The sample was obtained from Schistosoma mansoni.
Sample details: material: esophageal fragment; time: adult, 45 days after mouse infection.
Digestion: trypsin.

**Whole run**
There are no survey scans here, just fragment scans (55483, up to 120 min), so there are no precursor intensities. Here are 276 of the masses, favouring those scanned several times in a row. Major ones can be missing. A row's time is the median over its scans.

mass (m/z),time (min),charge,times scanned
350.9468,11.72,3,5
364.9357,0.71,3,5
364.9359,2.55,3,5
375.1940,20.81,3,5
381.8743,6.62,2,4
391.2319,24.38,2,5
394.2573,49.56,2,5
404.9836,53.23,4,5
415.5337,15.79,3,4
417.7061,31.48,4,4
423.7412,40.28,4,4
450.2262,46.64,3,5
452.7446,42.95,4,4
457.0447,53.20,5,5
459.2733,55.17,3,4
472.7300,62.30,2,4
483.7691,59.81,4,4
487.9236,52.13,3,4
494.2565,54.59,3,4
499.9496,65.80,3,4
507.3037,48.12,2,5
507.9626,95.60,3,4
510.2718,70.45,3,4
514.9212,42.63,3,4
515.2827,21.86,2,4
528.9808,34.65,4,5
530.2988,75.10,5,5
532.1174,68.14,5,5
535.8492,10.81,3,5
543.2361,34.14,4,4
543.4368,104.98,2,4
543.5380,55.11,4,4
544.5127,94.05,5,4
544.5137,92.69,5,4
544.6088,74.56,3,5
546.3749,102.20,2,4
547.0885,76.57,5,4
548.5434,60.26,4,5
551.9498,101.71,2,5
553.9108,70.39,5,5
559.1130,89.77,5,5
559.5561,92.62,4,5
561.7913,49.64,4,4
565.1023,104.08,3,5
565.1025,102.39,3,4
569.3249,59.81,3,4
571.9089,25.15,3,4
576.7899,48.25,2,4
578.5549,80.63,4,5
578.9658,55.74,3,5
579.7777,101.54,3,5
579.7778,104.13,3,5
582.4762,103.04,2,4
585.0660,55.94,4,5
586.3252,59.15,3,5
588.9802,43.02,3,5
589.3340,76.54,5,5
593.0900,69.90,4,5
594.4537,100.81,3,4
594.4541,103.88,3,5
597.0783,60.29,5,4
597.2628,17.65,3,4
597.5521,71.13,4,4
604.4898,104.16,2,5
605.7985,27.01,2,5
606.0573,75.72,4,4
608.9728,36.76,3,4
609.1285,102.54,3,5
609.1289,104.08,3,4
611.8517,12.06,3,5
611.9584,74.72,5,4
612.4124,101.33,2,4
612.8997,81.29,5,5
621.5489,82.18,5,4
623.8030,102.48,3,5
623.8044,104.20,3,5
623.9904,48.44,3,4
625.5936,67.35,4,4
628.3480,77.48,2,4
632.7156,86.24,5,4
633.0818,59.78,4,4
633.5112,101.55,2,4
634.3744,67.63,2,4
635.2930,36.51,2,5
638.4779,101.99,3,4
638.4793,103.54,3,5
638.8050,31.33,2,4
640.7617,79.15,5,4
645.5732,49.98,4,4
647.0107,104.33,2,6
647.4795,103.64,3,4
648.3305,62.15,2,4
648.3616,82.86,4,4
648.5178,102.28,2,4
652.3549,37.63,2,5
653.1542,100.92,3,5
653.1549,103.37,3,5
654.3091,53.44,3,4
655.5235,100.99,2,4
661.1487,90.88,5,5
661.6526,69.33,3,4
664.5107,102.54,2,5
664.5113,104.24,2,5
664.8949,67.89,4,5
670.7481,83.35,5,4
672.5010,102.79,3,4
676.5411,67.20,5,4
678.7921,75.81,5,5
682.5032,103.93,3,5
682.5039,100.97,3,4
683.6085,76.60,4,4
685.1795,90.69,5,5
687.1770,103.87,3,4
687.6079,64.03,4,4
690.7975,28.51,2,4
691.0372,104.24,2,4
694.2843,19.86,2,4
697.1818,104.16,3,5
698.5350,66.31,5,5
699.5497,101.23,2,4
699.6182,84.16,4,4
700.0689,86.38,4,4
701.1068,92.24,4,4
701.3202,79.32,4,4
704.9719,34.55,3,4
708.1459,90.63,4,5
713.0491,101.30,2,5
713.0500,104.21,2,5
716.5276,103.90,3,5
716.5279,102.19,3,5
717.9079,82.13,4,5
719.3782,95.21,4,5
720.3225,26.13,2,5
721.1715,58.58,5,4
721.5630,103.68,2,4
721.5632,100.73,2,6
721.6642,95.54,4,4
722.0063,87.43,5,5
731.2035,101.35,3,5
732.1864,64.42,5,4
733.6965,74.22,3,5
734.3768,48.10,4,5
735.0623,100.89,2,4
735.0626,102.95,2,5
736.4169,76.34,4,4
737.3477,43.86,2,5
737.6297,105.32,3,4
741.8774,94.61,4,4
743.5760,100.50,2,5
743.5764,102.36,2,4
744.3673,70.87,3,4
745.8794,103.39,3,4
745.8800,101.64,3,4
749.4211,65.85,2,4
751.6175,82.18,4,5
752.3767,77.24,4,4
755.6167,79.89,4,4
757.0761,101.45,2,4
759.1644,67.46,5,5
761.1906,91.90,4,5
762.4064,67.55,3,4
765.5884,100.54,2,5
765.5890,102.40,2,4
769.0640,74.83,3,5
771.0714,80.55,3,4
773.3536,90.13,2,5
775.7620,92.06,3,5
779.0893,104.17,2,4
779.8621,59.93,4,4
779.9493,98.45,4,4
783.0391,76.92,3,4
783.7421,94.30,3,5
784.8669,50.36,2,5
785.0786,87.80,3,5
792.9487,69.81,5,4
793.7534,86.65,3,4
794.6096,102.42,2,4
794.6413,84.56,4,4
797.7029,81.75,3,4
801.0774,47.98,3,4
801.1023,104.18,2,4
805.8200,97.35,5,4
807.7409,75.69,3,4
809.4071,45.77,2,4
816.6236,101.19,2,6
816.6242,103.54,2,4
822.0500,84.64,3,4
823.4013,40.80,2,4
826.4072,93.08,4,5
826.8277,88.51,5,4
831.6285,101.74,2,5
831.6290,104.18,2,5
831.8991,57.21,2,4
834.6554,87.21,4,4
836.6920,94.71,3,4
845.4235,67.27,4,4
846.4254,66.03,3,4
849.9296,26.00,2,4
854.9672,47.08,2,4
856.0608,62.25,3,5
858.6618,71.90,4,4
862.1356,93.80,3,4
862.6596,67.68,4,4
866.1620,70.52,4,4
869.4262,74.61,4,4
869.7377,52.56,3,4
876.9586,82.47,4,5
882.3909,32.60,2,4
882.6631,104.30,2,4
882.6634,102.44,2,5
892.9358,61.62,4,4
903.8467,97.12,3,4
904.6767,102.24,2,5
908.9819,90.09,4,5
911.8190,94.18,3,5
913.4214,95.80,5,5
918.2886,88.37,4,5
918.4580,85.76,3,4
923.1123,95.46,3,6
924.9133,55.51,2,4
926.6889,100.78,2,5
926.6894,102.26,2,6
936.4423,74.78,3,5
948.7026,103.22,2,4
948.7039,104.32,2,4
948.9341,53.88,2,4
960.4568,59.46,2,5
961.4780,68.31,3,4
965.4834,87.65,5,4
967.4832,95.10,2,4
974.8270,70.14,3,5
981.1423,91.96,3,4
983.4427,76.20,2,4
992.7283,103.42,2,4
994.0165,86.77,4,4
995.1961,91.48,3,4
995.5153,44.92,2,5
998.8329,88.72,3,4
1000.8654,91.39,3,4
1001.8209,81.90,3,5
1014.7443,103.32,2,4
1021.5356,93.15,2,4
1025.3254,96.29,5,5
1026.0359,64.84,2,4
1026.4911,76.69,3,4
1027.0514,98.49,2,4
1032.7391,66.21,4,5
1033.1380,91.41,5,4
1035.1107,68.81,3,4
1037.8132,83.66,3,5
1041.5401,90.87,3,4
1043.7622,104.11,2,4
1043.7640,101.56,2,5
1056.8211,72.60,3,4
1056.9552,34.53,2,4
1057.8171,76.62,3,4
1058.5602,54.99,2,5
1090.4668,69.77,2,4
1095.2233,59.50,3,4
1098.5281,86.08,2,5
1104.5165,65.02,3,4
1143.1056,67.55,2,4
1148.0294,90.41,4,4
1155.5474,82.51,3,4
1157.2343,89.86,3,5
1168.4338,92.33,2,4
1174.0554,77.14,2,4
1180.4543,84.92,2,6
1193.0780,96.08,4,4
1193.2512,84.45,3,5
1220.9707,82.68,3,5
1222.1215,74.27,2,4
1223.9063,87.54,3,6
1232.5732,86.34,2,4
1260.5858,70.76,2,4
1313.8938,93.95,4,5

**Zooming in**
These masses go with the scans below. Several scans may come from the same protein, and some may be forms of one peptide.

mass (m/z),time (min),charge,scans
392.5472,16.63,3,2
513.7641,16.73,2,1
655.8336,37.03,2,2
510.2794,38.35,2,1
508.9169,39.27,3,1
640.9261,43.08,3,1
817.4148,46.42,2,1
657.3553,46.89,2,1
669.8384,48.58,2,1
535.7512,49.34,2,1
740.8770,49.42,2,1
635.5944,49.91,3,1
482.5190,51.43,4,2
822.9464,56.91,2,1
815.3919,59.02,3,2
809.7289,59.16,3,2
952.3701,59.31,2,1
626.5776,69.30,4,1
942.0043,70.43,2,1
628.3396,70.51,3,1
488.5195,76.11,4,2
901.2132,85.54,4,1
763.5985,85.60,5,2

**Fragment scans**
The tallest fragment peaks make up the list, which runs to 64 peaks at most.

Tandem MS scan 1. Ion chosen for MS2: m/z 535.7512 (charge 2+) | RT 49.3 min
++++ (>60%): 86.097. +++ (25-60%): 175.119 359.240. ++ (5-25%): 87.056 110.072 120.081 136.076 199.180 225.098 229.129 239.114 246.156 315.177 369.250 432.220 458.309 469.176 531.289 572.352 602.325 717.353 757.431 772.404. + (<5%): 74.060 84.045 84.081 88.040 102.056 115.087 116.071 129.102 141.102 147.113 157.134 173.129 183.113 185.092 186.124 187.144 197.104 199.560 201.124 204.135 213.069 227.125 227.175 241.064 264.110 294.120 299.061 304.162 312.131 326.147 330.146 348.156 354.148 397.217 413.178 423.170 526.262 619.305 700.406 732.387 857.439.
Call: C(pyrocam)PLDAVQER
ID confidence: 75%
Alternatives: anything else (25%)
Protein: Putative heat shock protein 70 (Hsp70)-interacting protein (G4VMR7), if the peptide is right
Assignments: 84.045 is imm(E-H2O), 86.097 is imm(L/I), 88.040 is imm(D), 102.056 is imm(E), 175.119 is y1, 213.069 is a2, 241.064 is b2, 304.162 is y2, 354.148 is b3, 432.220 is y3, 469.176 is b4, 531.289 is y4, 602.325 is y5, 717.353 is y6

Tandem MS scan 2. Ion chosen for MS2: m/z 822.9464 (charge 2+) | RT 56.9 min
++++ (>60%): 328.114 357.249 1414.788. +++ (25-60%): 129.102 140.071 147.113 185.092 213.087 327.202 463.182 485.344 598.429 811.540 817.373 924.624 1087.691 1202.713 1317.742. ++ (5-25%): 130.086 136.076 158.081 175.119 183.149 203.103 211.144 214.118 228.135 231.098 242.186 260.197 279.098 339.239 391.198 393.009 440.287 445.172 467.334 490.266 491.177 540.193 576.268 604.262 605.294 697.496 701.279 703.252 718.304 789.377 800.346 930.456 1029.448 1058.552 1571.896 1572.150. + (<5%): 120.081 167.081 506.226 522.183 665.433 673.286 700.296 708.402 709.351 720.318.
Call: ETPDDYLNVLKPIK
ID confidence: 99%
Protein: Calpain (P27730)
Assignments: 129.102 is y1-H2O, 130.086 is y1-NH3, 136.076 is imm(Y), 147.113 is y1, 183.149 is internal-PI-CO, 203.103 is a2, 211.144 is internal-PI, 213.087 is b2-H2O, 214.118 is internal-NV, 228.135 is internal-LN, 231.098 is b2, 242.186 is y2-H2O, 260.197 is y2, 279.098 is internal-DY, 327.202 is internal-LNV, 328.114 is internal-PDD, 339.239 is y3-H2O, 357.249 is y3, 391.198 is internal-YLN, 440.287 is internal-LNVL, 467.334 is y4-H2O, 485.344 is y4, 490.266 is internal-YLNV, 491.177 is internal-PDDY, 506.226 is internal-DYLN, 540.193 is b5-H2O, 598.429 is y5, 604.262 is internal-PDDYL, 697.496 is y6, 703.252 is b6-H2O, 718.304 is internal-PDDYLN, 811.540 is y7, 924.624 is y8, 1029.448 is b9-H2O, 1087.691 is y9, 1202.713 is y10, 1317.742 is y11, 1414.788 is y12

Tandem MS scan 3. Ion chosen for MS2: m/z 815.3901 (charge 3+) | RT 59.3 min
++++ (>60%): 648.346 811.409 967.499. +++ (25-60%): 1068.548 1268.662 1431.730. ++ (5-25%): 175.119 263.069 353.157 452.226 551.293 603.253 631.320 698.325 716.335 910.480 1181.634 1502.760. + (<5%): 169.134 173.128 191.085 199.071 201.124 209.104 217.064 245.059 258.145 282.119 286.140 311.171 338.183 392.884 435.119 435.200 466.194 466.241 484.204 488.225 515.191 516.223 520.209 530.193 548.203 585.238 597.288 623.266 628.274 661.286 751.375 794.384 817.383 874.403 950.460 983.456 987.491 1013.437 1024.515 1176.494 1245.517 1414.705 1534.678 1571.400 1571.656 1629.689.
Call: M(ox)DN(deam)GLIGSHAYSLTGVYPVNYR
ID confidence: 95%
Protein: Calpain (P27730)
Assignments: 173.128 is internal-SL-CO, 175.119 is y1, 199.071 is b2-CH4SO, 201.124 is internal-SL, 209.104 is internal-HA, 245.059 is b2-H2O, 258.145 is internal-IGS, 263.069 is b2, 282.119 is internal-GSH, 286.140 is internal-N(deam)GL, 311.171 is internal-PVN, 338.183 is y2, 353.157 is internal-GSHA, 435.119 is b4, 435.200 is y3-NH3, 452.226 is y3, 484.204 is b5-CH4SO, 520.209 is a5, 530.193 is b5-H2O, 548.203 is b5, 551.293 is y4, 597.288 is b6-CH4SO, 623.266 is b12-H2O(2+), 631.320 is y5-NH3, 648.346 is y5, 661.286 is b6, 794.384 is y6-NH3, 811.409 is y6, 817.383 is b16(2+), 910.480 is y7, 967.499 is y8, 1013.437 is b10, 1068.548 is y9, 1176.494 is b11, 1181.634 is y10, 1245.517 is b12-H2O, 1268.662 is y11, 1414.705 is y12-NH3, 1431.730 is y12, 1502.760 is y13, 1534.678 is b15

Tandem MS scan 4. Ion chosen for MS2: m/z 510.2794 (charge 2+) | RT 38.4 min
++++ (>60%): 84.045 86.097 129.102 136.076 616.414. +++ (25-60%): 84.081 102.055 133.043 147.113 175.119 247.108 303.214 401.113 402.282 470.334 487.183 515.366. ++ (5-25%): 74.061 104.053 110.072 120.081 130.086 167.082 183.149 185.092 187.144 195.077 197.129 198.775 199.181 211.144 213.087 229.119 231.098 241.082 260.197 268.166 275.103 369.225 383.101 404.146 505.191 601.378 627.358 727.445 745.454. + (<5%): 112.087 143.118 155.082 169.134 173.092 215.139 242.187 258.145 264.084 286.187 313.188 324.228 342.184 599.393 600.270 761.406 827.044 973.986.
Call: (pyro)-QYETLVKR
ID confidence: 99%
Protein: Calpain (P27730)
Assignments: 74.061 is imm(T), 84.045 is a1, 84.081 is imm(K-NH3), 86.097 is imm(L/I), 102.055 is imm(E), 112.087 is imm(R-NH3), 136.076 is imm(Y), 175.119 is y1, 187.144 is internal-TL-CO, 197.129 is internal-TL-H2O, 213.087 is internal-ET-H2O, 215.139 is internal-TL, 231.098 is internal-ET, 247.108 is a2, 275.103 is b2, 286.187 is y2-NH3, 303.214 is y2, 402.282 is y3, 404.146 is b3, 487.183 is b4-H2O, 505.191 is b4, 515.366 is y4, 599.393 is y5-NH3, 600.270 is b5-H2O, 616.414 is y5, 727.445 is y6-H2O, 745.454 is y6

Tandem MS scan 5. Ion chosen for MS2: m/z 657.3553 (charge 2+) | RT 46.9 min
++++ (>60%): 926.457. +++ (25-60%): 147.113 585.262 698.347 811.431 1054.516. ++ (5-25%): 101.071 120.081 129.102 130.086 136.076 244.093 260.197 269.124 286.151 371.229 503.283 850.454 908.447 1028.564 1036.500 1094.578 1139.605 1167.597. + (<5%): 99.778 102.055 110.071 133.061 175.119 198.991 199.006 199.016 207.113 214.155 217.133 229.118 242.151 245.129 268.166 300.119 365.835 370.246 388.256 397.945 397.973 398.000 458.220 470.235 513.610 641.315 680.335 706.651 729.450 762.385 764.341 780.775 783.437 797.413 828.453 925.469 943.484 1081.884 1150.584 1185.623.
Call: ERPSDLIDQLK
ID confidence: 99%
Protein: Calpain (P27730)
Assignments: 101.071 is imm(Q), 102.055 is a1, 129.102 is y1-H2O, 130.086 is y1-NH3, 147.113 is y1, 214.155 is internal-QL-CO, 229.118 is internal-DL, 242.151 is internal-QL, 244.093 is internal-DQ, 260.197 is y2, 269.124 is b2-NH3, 286.151 is b2, 300.119 is internal-PSD, 370.246 is y3-H2O, 371.229 is y3-NH3, 388.256 is y3, 470.235 is b4, 503.283 is y4, 585.262 is b5, 641.315 is internal-PSDLID, 680.335 is b6-H2O, 698.347 is b6, 729.450 is y6, 783.437 is a7, 811.431 is b7, 908.447 is b8-H2O, 926.457 is b8, 1028.564 is y9, 1036.500 is b9-H2O, 1054.516 is b9, 1139.605 is a10, 1150.584 is b10-NH3, 1167.597 is b10

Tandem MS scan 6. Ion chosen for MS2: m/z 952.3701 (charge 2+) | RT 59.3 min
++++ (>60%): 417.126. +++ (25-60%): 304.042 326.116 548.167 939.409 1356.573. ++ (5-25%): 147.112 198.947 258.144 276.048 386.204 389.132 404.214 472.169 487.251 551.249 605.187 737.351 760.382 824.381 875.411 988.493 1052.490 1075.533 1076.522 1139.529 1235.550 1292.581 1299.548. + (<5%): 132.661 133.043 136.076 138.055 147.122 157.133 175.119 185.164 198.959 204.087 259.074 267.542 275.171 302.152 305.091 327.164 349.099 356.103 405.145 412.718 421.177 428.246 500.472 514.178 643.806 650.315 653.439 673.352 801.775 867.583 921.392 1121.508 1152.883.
Call: C(pyrocam)C(cam)LMGC(cam)SIDSSVM(ox)EQK
ID confidence: 90%
Protein: Calpain (P27730)
Assignments: 133.043 is imm(C(cam)), 147.112 is y1, 258.144 is y2-NH3, 275.171 is y2, 276.048 is a2, 302.152 is internal-LMG, 304.042 is b2, 305.091 is internal-GC(cam)S, 349.099 is internal-MGC(cam), 386.204 is y3-H2O, 389.132 is a3, 404.214 is y3, 405.145 is internal-M(ox)EQ, 417.126 is b3, 421.177 is internal-SSVM(ox), 487.251 is y4-CH4SO, 548.167 is b4, 551.249 is y4, 605.187 is b5, 650.315 is y5, 673.352 is y6-CH4SO, 737.351 is y6, 760.382 is y7-CH4SO, 824.381 is y7, 875.411 is y8-CH4SO, 921.392 is y8-H2O, 939.409 is y8, 988.493 is y9-CH4SO, 1052.490 is y9, 1075.533 is y10-CH4SO, 1121.508 is y10-H2O, 1139.529 is y10, 1235.550 is y11-CH4SO, 1292.581 is y12-CH4SO, 1299.548 is y11, 1356.573 is y12

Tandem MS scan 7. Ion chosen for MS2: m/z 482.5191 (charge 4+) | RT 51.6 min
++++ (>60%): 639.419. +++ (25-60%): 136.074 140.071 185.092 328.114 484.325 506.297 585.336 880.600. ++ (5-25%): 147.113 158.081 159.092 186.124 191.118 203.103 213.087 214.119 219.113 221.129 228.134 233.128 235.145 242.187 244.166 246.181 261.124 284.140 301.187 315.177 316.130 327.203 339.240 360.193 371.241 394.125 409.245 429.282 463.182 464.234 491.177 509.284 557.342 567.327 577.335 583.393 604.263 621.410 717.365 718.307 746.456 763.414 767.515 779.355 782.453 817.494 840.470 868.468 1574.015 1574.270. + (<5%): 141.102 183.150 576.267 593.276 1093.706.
Against scan 2, the neutral mass is about 282.17 Da heavier. The peaks in common include that scan's y1. Moved by the same mass: scan 2's y3 to 639.419 (y6 here), y4 to 767.515 (y7 here), y5 to 880.600 (y8 here), y7 to 1093.706 (y10 here).
Call: ETPDDYLNVLKPIKGPK
ID confidence: 99%
Protein: Calpain (P27730)
Assignments: 136.074 is imm(Y), 147.113 is y1, 203.103 is a2, 213.087 is b2-H2O, 244.166 is y2, 301.187 is y3, 327.203 is internal-LNV, 328.114 is internal-PDD, 339.240 is internal-LKP, 394.125 is internal-DDY, 429.282 is y4, 491.177 is internal-PDDY, 604.263 is internal-PDDYL, 639.419 is y6, 718.307 is internal-PDDYLN, 767.515 is y7, 840.470 is y15-NH3(2+), 880.600 is y8, 1093.706 is y10

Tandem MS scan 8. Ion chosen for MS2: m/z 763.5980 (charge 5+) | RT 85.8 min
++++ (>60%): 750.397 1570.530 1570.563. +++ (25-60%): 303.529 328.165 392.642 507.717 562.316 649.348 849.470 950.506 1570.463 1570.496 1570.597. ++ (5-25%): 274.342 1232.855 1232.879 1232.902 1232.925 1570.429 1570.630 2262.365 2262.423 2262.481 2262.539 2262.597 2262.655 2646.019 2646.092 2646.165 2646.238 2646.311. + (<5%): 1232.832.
Call: SKLLHELPSASFIRNYLSAFAC(cam)NPFTVTSSQLSK
ID confidence: 60%
Alternatives: anything else (40%)
Protein: Putative heat shock protein 70 (Hsp70)-interacting protein (G4VMR7), if the peptide is right
Assignments: 562.316 is y5, 649.348 is y6, 750.397 is y7, 849.470 is y8, 950.506 is y9

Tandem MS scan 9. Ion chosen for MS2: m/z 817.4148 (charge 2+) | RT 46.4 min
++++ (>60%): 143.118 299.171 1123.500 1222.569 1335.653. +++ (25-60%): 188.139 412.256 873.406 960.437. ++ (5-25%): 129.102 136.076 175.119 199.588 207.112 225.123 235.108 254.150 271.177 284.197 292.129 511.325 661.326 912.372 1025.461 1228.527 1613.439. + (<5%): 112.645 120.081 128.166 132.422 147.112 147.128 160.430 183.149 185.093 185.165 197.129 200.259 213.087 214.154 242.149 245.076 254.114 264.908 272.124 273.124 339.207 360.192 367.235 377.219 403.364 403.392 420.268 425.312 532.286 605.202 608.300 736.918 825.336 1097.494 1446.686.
Call: (cam)-IQIVYSPDENVSGR
ID confidence: 70%
Alternatives: anything else (30%)
Protein: Calpain (P27730), if the peptide is right
Assignments: 136.076 is imm(Y), 143.118 is a1, 175.119 is y1, 185.093 is internal-SP, 213.087 is internal-PD, 214.154 is internal-QI-CO, 242.149 is internal-QI, 245.076 is internal-DE, 271.177 is a2, 299.171 is b2, 412.256 is b3, 511.325 is b4, 532.286 is y5, 661.326 is y6, 873.406 is y8, 960.437 is y9, 1123.500 is y10, 1222.569 is y11, 1335.653 is y12, 1446.686 is y13-NH3

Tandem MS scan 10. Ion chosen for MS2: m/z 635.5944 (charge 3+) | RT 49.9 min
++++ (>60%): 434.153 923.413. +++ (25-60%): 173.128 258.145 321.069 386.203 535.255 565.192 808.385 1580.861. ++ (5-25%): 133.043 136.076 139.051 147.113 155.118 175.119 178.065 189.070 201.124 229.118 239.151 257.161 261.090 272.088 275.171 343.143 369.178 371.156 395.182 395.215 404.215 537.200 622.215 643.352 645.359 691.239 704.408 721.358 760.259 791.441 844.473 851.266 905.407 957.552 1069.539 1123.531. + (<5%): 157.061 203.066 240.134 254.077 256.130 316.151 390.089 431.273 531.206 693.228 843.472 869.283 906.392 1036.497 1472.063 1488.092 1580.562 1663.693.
Relative to scan 6, this peptide measures about 1.04 Da heavier. Recurring here: scan 6's y1, y2 and y3.
Call: C(cam)C(cam)LMGC(cam)SIDSSVMEQK
ID confidence: 99%
Protein: Calpain (P27730)
Assignments: 133.043 is a1, 147.113 is y1, 173.128 is internal-SI-CO, 189.070 is internal-MG, 201.124 is internal-SI, 203.066 is internal-DS, 229.118 is internal-ID, 257.161 is y2-H2O, 258.145 is y2-NH3, 261.090 is internal-ME, 275.171 is y2, 316.151 is internal-SID, 321.069 is b2, 386.203 is y3-H2O, 404.215 is y3, 434.153 is b3, 535.255 is y4, 537.200 is a4, 565.192 is b4, 622.215 is b5, 721.358 is y6, 808.385 is y7, 851.266 is b7-H2O, 869.283 is b7, 905.407 is y8-H2O, 906.392 is y8-NH3, 923.413 is y8, 1036.497 is y9, 1123.531 is y10

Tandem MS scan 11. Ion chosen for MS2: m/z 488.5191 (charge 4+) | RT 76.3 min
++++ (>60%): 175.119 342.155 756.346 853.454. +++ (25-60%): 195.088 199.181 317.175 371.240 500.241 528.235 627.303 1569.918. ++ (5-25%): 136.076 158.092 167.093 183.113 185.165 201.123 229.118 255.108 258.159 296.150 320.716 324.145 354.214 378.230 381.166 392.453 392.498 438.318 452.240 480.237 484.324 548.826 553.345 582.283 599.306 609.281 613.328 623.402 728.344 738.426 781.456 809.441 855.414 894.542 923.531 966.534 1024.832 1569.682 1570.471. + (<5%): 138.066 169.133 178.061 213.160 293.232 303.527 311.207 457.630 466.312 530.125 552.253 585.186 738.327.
Call: FGHWVEVLIDDRLPVR
ID confidence: 99%
Protein: Calpain (P27730)
Assignments: 158.092 is y1-NH3, 167.093 is internal-GH-CO, 175.119 is y1, 185.165 is internal-VL-CO, 195.088 is internal-GH, 201.123 is internal-VE-CO, 213.160 is internal-VL, 229.118 is internal-VE, 320.716 is y5(2+), 324.145 is b3-H2O, 342.155 is b3, 354.214 is y3-NH3, 371.240 is y3, 378.230 is y6(2+), 381.166 is internal-GHW, 466.312 is y4-H2O, 480.237 is internal-GHWV, 484.324 is y4, 500.241 is a4, 528.235 is b4, 548.826 is y9(2+), 552.253 is internal-HWVE, 599.306 is a5, 623.402 is y5-NH3, 627.303 is b5, 738.426 is y6-NH3, 756.346 is b6, 853.454 is y7-NH3, 855.414 is b7, 966.534 is y8-NH3

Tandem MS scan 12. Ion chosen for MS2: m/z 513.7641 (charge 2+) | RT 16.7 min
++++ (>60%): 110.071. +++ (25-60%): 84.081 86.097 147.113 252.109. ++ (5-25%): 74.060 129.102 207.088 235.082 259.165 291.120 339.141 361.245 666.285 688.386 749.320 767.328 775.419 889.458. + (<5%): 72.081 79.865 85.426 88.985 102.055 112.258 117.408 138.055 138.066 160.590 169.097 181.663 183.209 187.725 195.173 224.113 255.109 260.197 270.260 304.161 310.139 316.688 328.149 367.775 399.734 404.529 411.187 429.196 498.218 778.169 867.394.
Call: HNSPTETIK
ID confidence: 99%
Protein: Putative heat shock protein 70 (Hsp70)-interacting protein (G4VMR7)
Assignments: 74.060 is imm(T), 84.081 is imm(K-NH3), 86.097 is imm(L/I), 102.055 is imm(E), 110.071 is imm(H), 129.102 is y1-H2O, 147.113 is y1, 224.113 is a2, 235.082 is b2-NH3, 252.109 is b2, 260.197 is y2, 310.139 is internal-PTE-H2O, 328.149 is internal-PTE, 339.141 is b3, 361.245 is y3, 429.196 is internal-PTET, 666.285 is b6, 688.386 is y6, 749.320 is b7-H2O, 767.328 is b7, 775.419 is y7, 889.458 is y8

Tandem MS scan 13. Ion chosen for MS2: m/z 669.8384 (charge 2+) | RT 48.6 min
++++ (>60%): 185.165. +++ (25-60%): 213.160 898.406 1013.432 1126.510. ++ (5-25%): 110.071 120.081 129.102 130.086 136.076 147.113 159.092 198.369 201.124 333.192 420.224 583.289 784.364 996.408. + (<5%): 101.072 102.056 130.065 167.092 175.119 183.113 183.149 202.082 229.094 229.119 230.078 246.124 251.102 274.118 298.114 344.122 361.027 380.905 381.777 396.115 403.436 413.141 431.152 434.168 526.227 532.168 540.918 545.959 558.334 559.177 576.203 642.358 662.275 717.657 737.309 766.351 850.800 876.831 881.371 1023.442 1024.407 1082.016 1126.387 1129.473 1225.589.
Call: LVIDNNSYSWK
ID confidence: 99%
Protein: Putative heat shock protein 70 (Hsp70)-interacting protein (G4VMR7)
Assignments: 129.102 is y1-H2O, 130.086 is y1-NH3, 136.076 is imm(Y), 147.113 is y1, 159.092 is imm(W), 185.165 is a2, 201.124 is internal-ID-CO, 202.082 is internal-NS, 213.160 is b2, 229.094 is internal-NN, 229.119 is internal-ID, 230.078 is internal-DN, 246.124 is internal-SW-CO, 251.102 is internal-SY, 274.118 is internal-SW, 333.192 is y2, 344.122 is internal-DNN, 420.224 is y3, 431.152 is internal-DNNS, 583.289 is y4, 766.351 is y6-H2O, 784.364 is y6, 881.371 is y7-NH3, 898.406 is y7, 996.408 is y8-NH3, 1013.432 is y8, 1126.510 is y9, 1225.589 is y10

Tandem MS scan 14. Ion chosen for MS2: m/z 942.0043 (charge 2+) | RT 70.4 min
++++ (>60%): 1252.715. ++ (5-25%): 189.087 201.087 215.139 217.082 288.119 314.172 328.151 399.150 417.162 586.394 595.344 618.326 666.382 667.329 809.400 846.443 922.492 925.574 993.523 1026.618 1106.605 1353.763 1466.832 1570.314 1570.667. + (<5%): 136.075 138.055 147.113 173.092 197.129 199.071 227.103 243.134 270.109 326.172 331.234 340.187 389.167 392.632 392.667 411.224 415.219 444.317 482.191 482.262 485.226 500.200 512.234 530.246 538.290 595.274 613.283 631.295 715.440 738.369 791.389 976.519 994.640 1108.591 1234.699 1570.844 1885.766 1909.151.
Call: SEAELTPETPLEAALALK
ID confidence: 99%
Protein: Putative heat shock protein 70 (Hsp70)-interacting protein (G4VMR7)
Assignments: 147.113 is y1, 173.092 is internal-EA-CO, 189.087 is a2, 197.129 is internal-LT-H2O, 199.071 is b2-H2O, 201.087 is internal-EA, 215.139 is internal-LT, 217.082 is b2, 227.103 is internal-PE, 243.134 is internal-EL, 270.109 is b3-H2O, 288.119 is b3, 314.172 is internal-AEL, 328.151 is internal-TPE, 331.234 is y3, 340.187 is internal-PLE, 389.167 is a4, 399.150 is b4-H2O, 411.224 is internal-PLEA, 415.219 is internal-AELT, 417.162 is b4, 444.317 is y4, 482.262 is internal-PLEAA, 512.234 is b5-H2O, 530.246 is b5, 538.290 is internal-PETPL, 586.394 is y6, 595.344 is internal-PLEAAL, 613.283 is b6-H2O, 631.295 is b6, 667.329 is internal-PETPLE, 715.440 is y7, 925.574 is y9, 1026.618 is y10, 1234.699 is y12-H2O, 1252.715 is y12, 1353.763 is y13

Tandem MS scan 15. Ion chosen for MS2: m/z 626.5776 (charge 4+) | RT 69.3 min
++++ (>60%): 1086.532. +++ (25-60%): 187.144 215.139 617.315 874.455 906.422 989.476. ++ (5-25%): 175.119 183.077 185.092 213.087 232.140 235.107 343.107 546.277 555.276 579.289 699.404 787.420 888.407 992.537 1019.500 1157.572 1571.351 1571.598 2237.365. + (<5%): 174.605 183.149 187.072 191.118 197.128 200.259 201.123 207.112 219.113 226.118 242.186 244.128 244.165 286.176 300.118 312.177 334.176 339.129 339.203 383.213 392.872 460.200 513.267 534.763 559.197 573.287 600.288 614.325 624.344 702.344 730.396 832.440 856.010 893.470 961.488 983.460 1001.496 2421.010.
Call: ESDKIFADLITLAPDSGLAYAHR
ID confidence: 99%
Protein: Putative heat shock protein 70 (Hsp70)-interacting protein (G4VMR7)
Assignments: 175.119 is y1, 185.092 is internal-PD-CO, 187.072 is internal-AD, 187.144 is internal-IT-CO, 191.118 is internal-FA-CO, 197.128 is internal-IT-H2O, 207.112 is internal-AY-CO, 213.087 is internal-PD, 215.139 is internal-IT, 219.113 is internal-FA, 235.107 is internal-AY, 242.186 is internal-KI, 244.128 is internal-DK, 286.176 is internal-TLA, 300.118 is internal-PDS, 312.177 is y2, 383.213 is y3, 460.200 is b4, 534.763 is y10-H2O(2+), 546.277 is y4, 555.276 is b5-H2O, 573.287 is b5, 579.289 is y11(2+), 600.288 is y5-NH3, 617.315 is y5, 702.344 is b6-H2O, 730.396 is y6, 787.420 is y7, 874.455 is y8, 888.407 is b8-H2O, 906.422 is b8, 989.476 is y9, 1001.496 is b9-H2O, 1019.500 is b9, 1086.532 is y10, 1157.572 is y11

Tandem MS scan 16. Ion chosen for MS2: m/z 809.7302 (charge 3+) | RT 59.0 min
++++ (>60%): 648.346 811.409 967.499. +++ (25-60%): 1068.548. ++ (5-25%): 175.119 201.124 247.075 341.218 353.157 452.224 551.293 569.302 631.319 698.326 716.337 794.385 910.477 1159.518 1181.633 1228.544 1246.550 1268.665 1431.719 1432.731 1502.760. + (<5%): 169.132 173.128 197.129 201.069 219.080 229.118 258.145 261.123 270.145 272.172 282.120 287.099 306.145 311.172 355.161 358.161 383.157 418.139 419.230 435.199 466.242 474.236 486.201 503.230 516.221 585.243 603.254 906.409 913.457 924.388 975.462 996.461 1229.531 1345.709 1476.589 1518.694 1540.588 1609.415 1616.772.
Relative to scan 3, the neutral mass is about 16.98 Da lighter. Shared peaks include that scan's y6, y7, y8, y9, y10, y11, y12 and y13. Moved by the same mass: scan 3's b4 to 418.139, b10 to 996.461, b11 to 1159.518.
Call: MDNGLIGSHAYSLTGVYPVNYR
ID confidence: 99%
Protein: Calpain (P27730)
Assignments: 169.132 is internal-PV-CO, 173.128 is internal-SL-CO, 175.119 is y1, 197.129 is internal-PV, 201.124 is internal-SL, 219.080 is a2, 247.075 is b2, 258.145 is internal-IGS, 261.123 is internal-YP, 282.120 is internal-GSH, 287.099 is internal-DNG, 311.172 is internal-PVN, 341.218 is internal-GLIG, 353.157 is internal-GSHA, 418.139 is b4, 435.199 is y3-NH3, 452.224 is y3, 474.236 is internal-YPVN, 551.293 is y4, 631.319 is y5-NH3, 648.346 is y5, 794.385 is y6-NH3, 811.409 is y6, 910.477 is y7, 967.499 is y8, 996.461 is b10, 1068.548 is y9, 1159.518 is b11, 1181.633 is y10, 1228.544 is b12-H2O, 1229.531 is b12-NH3, 1246.550 is b12, 1268.665 is y11, 1431.719 is y12, 1432.731 is y12+i, 1502.760 is y13, 1616.772 is b16

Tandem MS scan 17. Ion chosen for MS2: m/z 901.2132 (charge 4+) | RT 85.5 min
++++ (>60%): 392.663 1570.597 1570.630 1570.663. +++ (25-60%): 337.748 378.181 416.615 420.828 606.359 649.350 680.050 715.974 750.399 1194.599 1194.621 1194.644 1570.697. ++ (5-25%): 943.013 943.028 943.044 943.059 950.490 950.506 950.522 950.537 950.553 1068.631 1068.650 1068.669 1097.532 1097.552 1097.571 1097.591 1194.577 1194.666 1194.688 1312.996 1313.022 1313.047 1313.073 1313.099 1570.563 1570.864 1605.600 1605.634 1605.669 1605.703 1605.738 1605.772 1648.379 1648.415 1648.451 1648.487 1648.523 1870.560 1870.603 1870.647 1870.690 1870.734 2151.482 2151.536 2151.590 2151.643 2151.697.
Call: LLHELPSASFIRN(deam)YLSAFAC(cam)NPFTVTSSQLSK via the M+2 peak
ID confidence: 30%
Alternatives: LLHELPSASFIRNYLSAFAC(cam)N(deam)PFTVTSSQLSK via the M+2 peak (20%); LLHELPSASFIRNYLSAFAC(cam)NPFTVTSSQLSK via the M+3 peak (5%); anything else (45%)
The 1 Da shift has two readings: isotope or deamidation.
Protein: Putative heat shock protein 70 (Hsp70)-interacting protein (G4VMR7), if the peptide is right
Assignments for the first candidate: 606.359 is b5, 649.350 is y6, 750.399 is y7, 950.522 is y9, 1097.591 is y10, 1194.599 is b21-H2O(2+), 1194.644 is y11

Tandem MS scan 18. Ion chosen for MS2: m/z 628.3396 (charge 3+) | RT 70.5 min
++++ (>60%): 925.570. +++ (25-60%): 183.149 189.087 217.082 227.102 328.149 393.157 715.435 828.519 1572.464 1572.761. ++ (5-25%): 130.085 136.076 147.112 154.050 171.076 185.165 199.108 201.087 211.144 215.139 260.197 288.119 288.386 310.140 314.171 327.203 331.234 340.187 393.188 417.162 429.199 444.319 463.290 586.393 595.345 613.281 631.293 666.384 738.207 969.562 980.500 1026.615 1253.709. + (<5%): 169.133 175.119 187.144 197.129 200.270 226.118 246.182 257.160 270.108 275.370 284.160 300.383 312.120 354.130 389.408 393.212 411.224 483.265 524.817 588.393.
The same neutral mass as scan 14, at another charge and at about the same time. Recurring here: scan 14's b6, y1, y3, y4, y6, y7, y9 and y10.
Call: SEAELTPETPLEAALALK
ID confidence: 99%
Protein: Putative heat shock protein 70 (Hsp70)-interacting protein (G4VMR7)
Assignments: 130.085 is y1-NH3, 147.112 is y1, 183.149 is internal-PL-CO, 187.144 is internal-LT-CO, 189.087 is a2, 197.129 is internal-LT-H2O, 199.108 is internal-TP, 201.087 is internal-EA, 211.144 is internal-PL, 215.139 is internal-LT, 217.082 is b2, 227.102 is internal-PE, 260.197 is y2, 270.108 is b3-H2O, 288.119 is b3, 310.140 is internal-TPE-H2O, 314.171 is internal-AEL, 327.203 is internal-AALA, 328.149 is internal-TPE, 331.234 is y3, 340.187 is internal-PLE, 411.224 is internal-PLEA, 417.162 is b4, 429.199 is internal-TPET, 444.319 is y4, 463.290 is y9(2+), 586.393 is y6, 595.345 is internal-PLEAAL, 613.281 is b6-H2O, 631.293 is b6, 715.435 is y7, 828.519 is y8, 925.570 is y9, 1026.615 is y10

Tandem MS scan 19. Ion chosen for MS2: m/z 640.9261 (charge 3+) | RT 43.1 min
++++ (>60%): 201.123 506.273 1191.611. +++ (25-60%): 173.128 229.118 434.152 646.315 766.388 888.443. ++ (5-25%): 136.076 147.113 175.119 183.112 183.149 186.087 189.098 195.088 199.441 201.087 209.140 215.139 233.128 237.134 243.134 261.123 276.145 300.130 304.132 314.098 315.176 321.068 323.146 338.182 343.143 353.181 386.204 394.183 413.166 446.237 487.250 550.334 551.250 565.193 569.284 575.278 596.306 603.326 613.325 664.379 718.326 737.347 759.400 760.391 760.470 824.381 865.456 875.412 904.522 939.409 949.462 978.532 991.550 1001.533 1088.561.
Compared with scan 10, the neutral mass is about 16.00 Da heavier. Shared peaks include that scan's b2, b3, b4 and y1. Shifted by that mass: that scan's y4 to 551.250, y6 to 737.347, y7 to 824.381, y8 to 939.409.
Call: C(cam)C(cam)LMGC(cam)SIDSSVM(ox)EQK
ID confidence: 90%
Protein: Calpain (P27730)
Assignments: 147.113 is y1, 321.068 is b2, 386.204 is y3-H2O, 434.152 is b3, 487.250 is y4-CH4SO, 551.250 is y4, 565.193 is b4, 737.347 is y6, 824.381 is y7, 875.412 is y8-CH4SO, 939.409 is y8

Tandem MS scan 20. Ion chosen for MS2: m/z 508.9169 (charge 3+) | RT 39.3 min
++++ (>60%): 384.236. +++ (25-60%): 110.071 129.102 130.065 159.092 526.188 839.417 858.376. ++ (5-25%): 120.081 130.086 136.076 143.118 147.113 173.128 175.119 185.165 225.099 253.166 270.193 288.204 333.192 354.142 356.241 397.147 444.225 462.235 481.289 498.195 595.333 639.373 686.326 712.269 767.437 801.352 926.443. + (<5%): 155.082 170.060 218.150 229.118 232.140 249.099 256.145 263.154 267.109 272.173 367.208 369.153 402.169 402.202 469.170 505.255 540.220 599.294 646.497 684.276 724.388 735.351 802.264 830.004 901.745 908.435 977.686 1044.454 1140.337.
Call: LRNPWGDSHEWK
ID confidence: 99%
Protein: Calpain (P27730)
Assignments: 110.071 is imm(H), 129.102 is y1-H2O, 130.086 is y1-NH3, 147.113 is y1, 159.092 is imm(W), 225.099 is internal-SH, 232.140 is b4-H2O(2+), 249.099 is internal-HE-H2O, 253.166 is b2-NH3, 267.109 is internal-HE, 270.193 is b2, 333.192 is y2, 354.142 is internal-SHE, 356.241 is a3, 367.208 is b3-NH3, 384.236 is b3, 397.147 is internal-GDSH, 444.225 is y3-H2O, 462.235 is y3, 469.170 is internal-DSHE, 481.289 is b4, 540.220 is internal-SHEW, 599.294 is y4, 686.326 is y5, 724.388 is b6, 801.352 is y6, 839.417 is b7, 858.376 is y7, 908.435 is b8-H2O, 926.443 is b8, 1044.454 is y8

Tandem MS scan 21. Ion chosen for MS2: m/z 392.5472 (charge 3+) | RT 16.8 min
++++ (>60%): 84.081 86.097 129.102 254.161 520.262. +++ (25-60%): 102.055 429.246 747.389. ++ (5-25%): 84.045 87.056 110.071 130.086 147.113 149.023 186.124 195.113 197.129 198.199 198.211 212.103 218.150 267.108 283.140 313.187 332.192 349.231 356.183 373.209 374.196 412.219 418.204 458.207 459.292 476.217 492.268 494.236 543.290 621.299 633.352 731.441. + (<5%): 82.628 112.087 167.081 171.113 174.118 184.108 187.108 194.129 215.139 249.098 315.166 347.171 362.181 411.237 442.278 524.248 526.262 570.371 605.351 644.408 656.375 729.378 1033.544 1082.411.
Call: RPHEINPNAK
ID confidence: 99%
Protein: Calpain (P27730)
Assignments: 84.045 is imm(E-H2O), 84.081 is imm(K-NH3), 86.097 is imm(L/I), 87.056 is imm(N), 102.055 is imm(E), 110.071 is imm(H), 112.087 is imm(R-NH3), 129.102 is y1-H2O, 130.086 is y1-NH3, 147.113 is y1, 184.108 is internal-NP-CO, 187.108 is b3-H2O(2+), 212.103 is internal-NP, 218.150 is y2, 249.098 is internal-HE-H2O, 254.161 is b2, 267.108 is internal-HE, 283.140 is internal-PNA, 315.166 is y3-NH3, 332.192 is y3, 373.209 is b3-H2O, 374.196 is b6(2+), 411.237 is y4-H2O, 412.219 is y4-NH3, 429.246 is y4, 492.268 is a4, 494.236 is internal-HEIN, 520.262 is b4, 526.262 is y5-NH3, 543.290 is y5, 605.351 is a5, 633.352 is b5, 656.375 is y6, 729.378 is b6-H2O, 747.389 is b6

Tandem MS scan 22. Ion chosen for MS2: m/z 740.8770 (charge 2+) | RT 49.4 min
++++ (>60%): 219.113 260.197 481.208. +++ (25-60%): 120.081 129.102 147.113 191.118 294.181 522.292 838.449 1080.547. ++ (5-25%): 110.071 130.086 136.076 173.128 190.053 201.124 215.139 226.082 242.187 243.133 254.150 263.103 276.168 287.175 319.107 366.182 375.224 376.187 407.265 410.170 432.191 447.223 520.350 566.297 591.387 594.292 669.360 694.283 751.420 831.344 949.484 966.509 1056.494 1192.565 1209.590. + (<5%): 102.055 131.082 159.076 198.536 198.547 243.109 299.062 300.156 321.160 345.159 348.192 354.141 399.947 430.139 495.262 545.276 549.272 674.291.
Call: ASIENQSC(cam)ALIFK
ID confidence: 99%
Protein: Dolichyl-diphosphooligosaccharide--protein glycosyltransferase subunit DAD1 (G4LYA4)
Assignments: 102.055 is imm(E), 120.081 is imm(F), 129.102 is y1-H2O, 130.086 is y1-NH3, 131.082 is a2, 147.113 is y1, 159.076 is b2, 254.150 is b3-H2O, 276.168 is y2-H2O, 294.181 is y2, 319.107 is internal-SC(cam)A, 345.159 is internal-C(cam)AL, 407.265 is y3, 432.191 is internal-SC(cam)AL, 520.350 is y4, 591.387 is y5, 751.420 is y6, 838.449 is y7, 949.484 is y8-NH3, 966.509 is y8, 1080.547 is y9, 1192.565 is y10-NH3, 1209.590 is y10

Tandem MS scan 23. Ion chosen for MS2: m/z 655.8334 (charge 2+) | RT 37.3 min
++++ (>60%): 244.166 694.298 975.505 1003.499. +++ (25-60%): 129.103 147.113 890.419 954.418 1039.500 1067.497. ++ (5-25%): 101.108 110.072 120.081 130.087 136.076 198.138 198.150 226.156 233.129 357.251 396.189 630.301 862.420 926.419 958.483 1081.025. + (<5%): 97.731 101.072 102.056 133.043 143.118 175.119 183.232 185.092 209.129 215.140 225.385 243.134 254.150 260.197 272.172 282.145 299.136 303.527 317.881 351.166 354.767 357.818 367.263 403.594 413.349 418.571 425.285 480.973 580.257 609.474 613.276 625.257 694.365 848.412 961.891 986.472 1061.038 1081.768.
Call: RM(ox)EFNPYLPK
ID confidence: 99%
Protein: Calpain (P27730)
Assignments: 101.108 is imm(K), 102.056 is imm(E), 120.081 is imm(F), 129.103 is y1-H2O, 130.087 is y1-NH3, 136.076 is imm(Y), 147.113 is y1, 226.156 is y2-H2O, 244.166 is y2, 357.251 is y3, 580.257 is b4, 630.301 is b5-CH4SO, 694.298 is b5, 890.419 is b7-CH4SO, 926.419 is a7, 954.418 is b7, 1003.499 is b8-CH4SO, 1039.500 is a8, 1067.497 is b8

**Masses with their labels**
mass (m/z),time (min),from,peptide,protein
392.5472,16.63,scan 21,RPHEINPNAK,Calpain (P27730)
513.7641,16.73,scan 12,HNSPTETIK,Putative heat shock protein 70 (Hsp70)-interacting protein (G4VMR7)
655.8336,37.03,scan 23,RM(ox)EFNPYLPK,Calpain (P27730)
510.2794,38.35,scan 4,(pyro)-QYETLVKR,Calpain (P27730)
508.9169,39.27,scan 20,LRNPWGDSHEWK,Calpain (P27730)
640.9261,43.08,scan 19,C(cam)C(cam)LMGC(cam)SIDSSVM(ox)EQK,Calpain (P27730)
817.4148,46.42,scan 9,(cam)-IQIVYSPDENVSGR (uncertain),"Calpain (P27730), if the peptide is right"
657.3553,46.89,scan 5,ERPSDLIDQLK,Calpain (P27730)
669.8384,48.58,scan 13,LVIDNNSYSWK,Putative heat shock protein 70 (Hsp70)-interacting protein (G4VMR7)
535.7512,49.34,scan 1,C(pyrocam)PLDAVQER (uncertain),"Putative heat shock protein 70 (Hsp70)-interacting protein (G4VMR7), if the peptide is right"
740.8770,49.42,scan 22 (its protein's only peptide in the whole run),ASIENQSC(cam)ALIFK,Dolichyl-diphosphooligosaccharide--protein glycosyltransferase subunit DAD1 (G4LYA4) (rests on one peptide)
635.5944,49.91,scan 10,C(cam)C(cam)LMGC(cam)SIDSSVMEQK,Calpain (P27730)
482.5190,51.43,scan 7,ETPDDYLNVLKPIKGPK,Calpain (P27730)
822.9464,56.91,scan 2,ETPDDYLNVLKPIK,Calpain (P27730)
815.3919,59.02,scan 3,M(ox)DN(deam)GLIGSHAYSLTGVYPVNYR,Calpain (P27730)
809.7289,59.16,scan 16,MDNGLIGSHAYSLTGVYPVNYR,Calpain (P27730)
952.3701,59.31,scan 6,C(pyrocam)C(cam)LMGC(cam)SIDSSVM(ox)EQK,Calpain (P27730)
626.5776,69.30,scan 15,ESDKIFADLITLAPDSGLAYAHR,Putative heat shock protein 70 (Hsp70)-interacting protein (G4VMR7)
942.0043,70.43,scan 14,SEAELTPETPLEAALALK,Putative heat shock protein 70 (Hsp70)-interacting protein (G4VMR7)
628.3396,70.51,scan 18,SEAELTPETPLEAALALK,Putative heat shock protein 70 (Hsp70)-interacting protein (G4VMR7)
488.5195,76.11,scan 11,FGHWVEVLIDDRLPVR,Calpain (P27730)
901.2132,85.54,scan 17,LLHELPSASFIRN(deam)YLSAFAC(cam)NPFTVTSSQLSK via the M+2 peak (only a guess),"Putative heat shock protein 70 (Hsp70)-interacting protein (G4VMR7), if the peptide is right"
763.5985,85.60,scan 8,SKLLHELPSASFIRNYLSAFAC(cam)NPFTVTSSQLSK (uncertain),"Putative heat shock protein 70 (Hsp70)-interacting protein (G4VMR7), if the peptide is right"

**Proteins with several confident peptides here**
- Scans 2, 3, 4, 5, 6, 7, 10, 11, 16, 19, 20, 21 and 23: 10 peptides of Calpain (P27730). These scans cover residues 39-65, 85-92, 126-135, 196-211, 273-283, 289-326 and 335-346 of its 758 residues. Scan 9 may belong here too.
- Scans 12, 13, 14, 15 and 18: 4 peptides of Putative heat shock protein 70 (Hsp70)-interacting protein (G4VMR7). These scans cover residues 6-16, 54-71, 232-240 and 567-589 of its 700 residues. Scans 1, 8 and 17 may belong here too.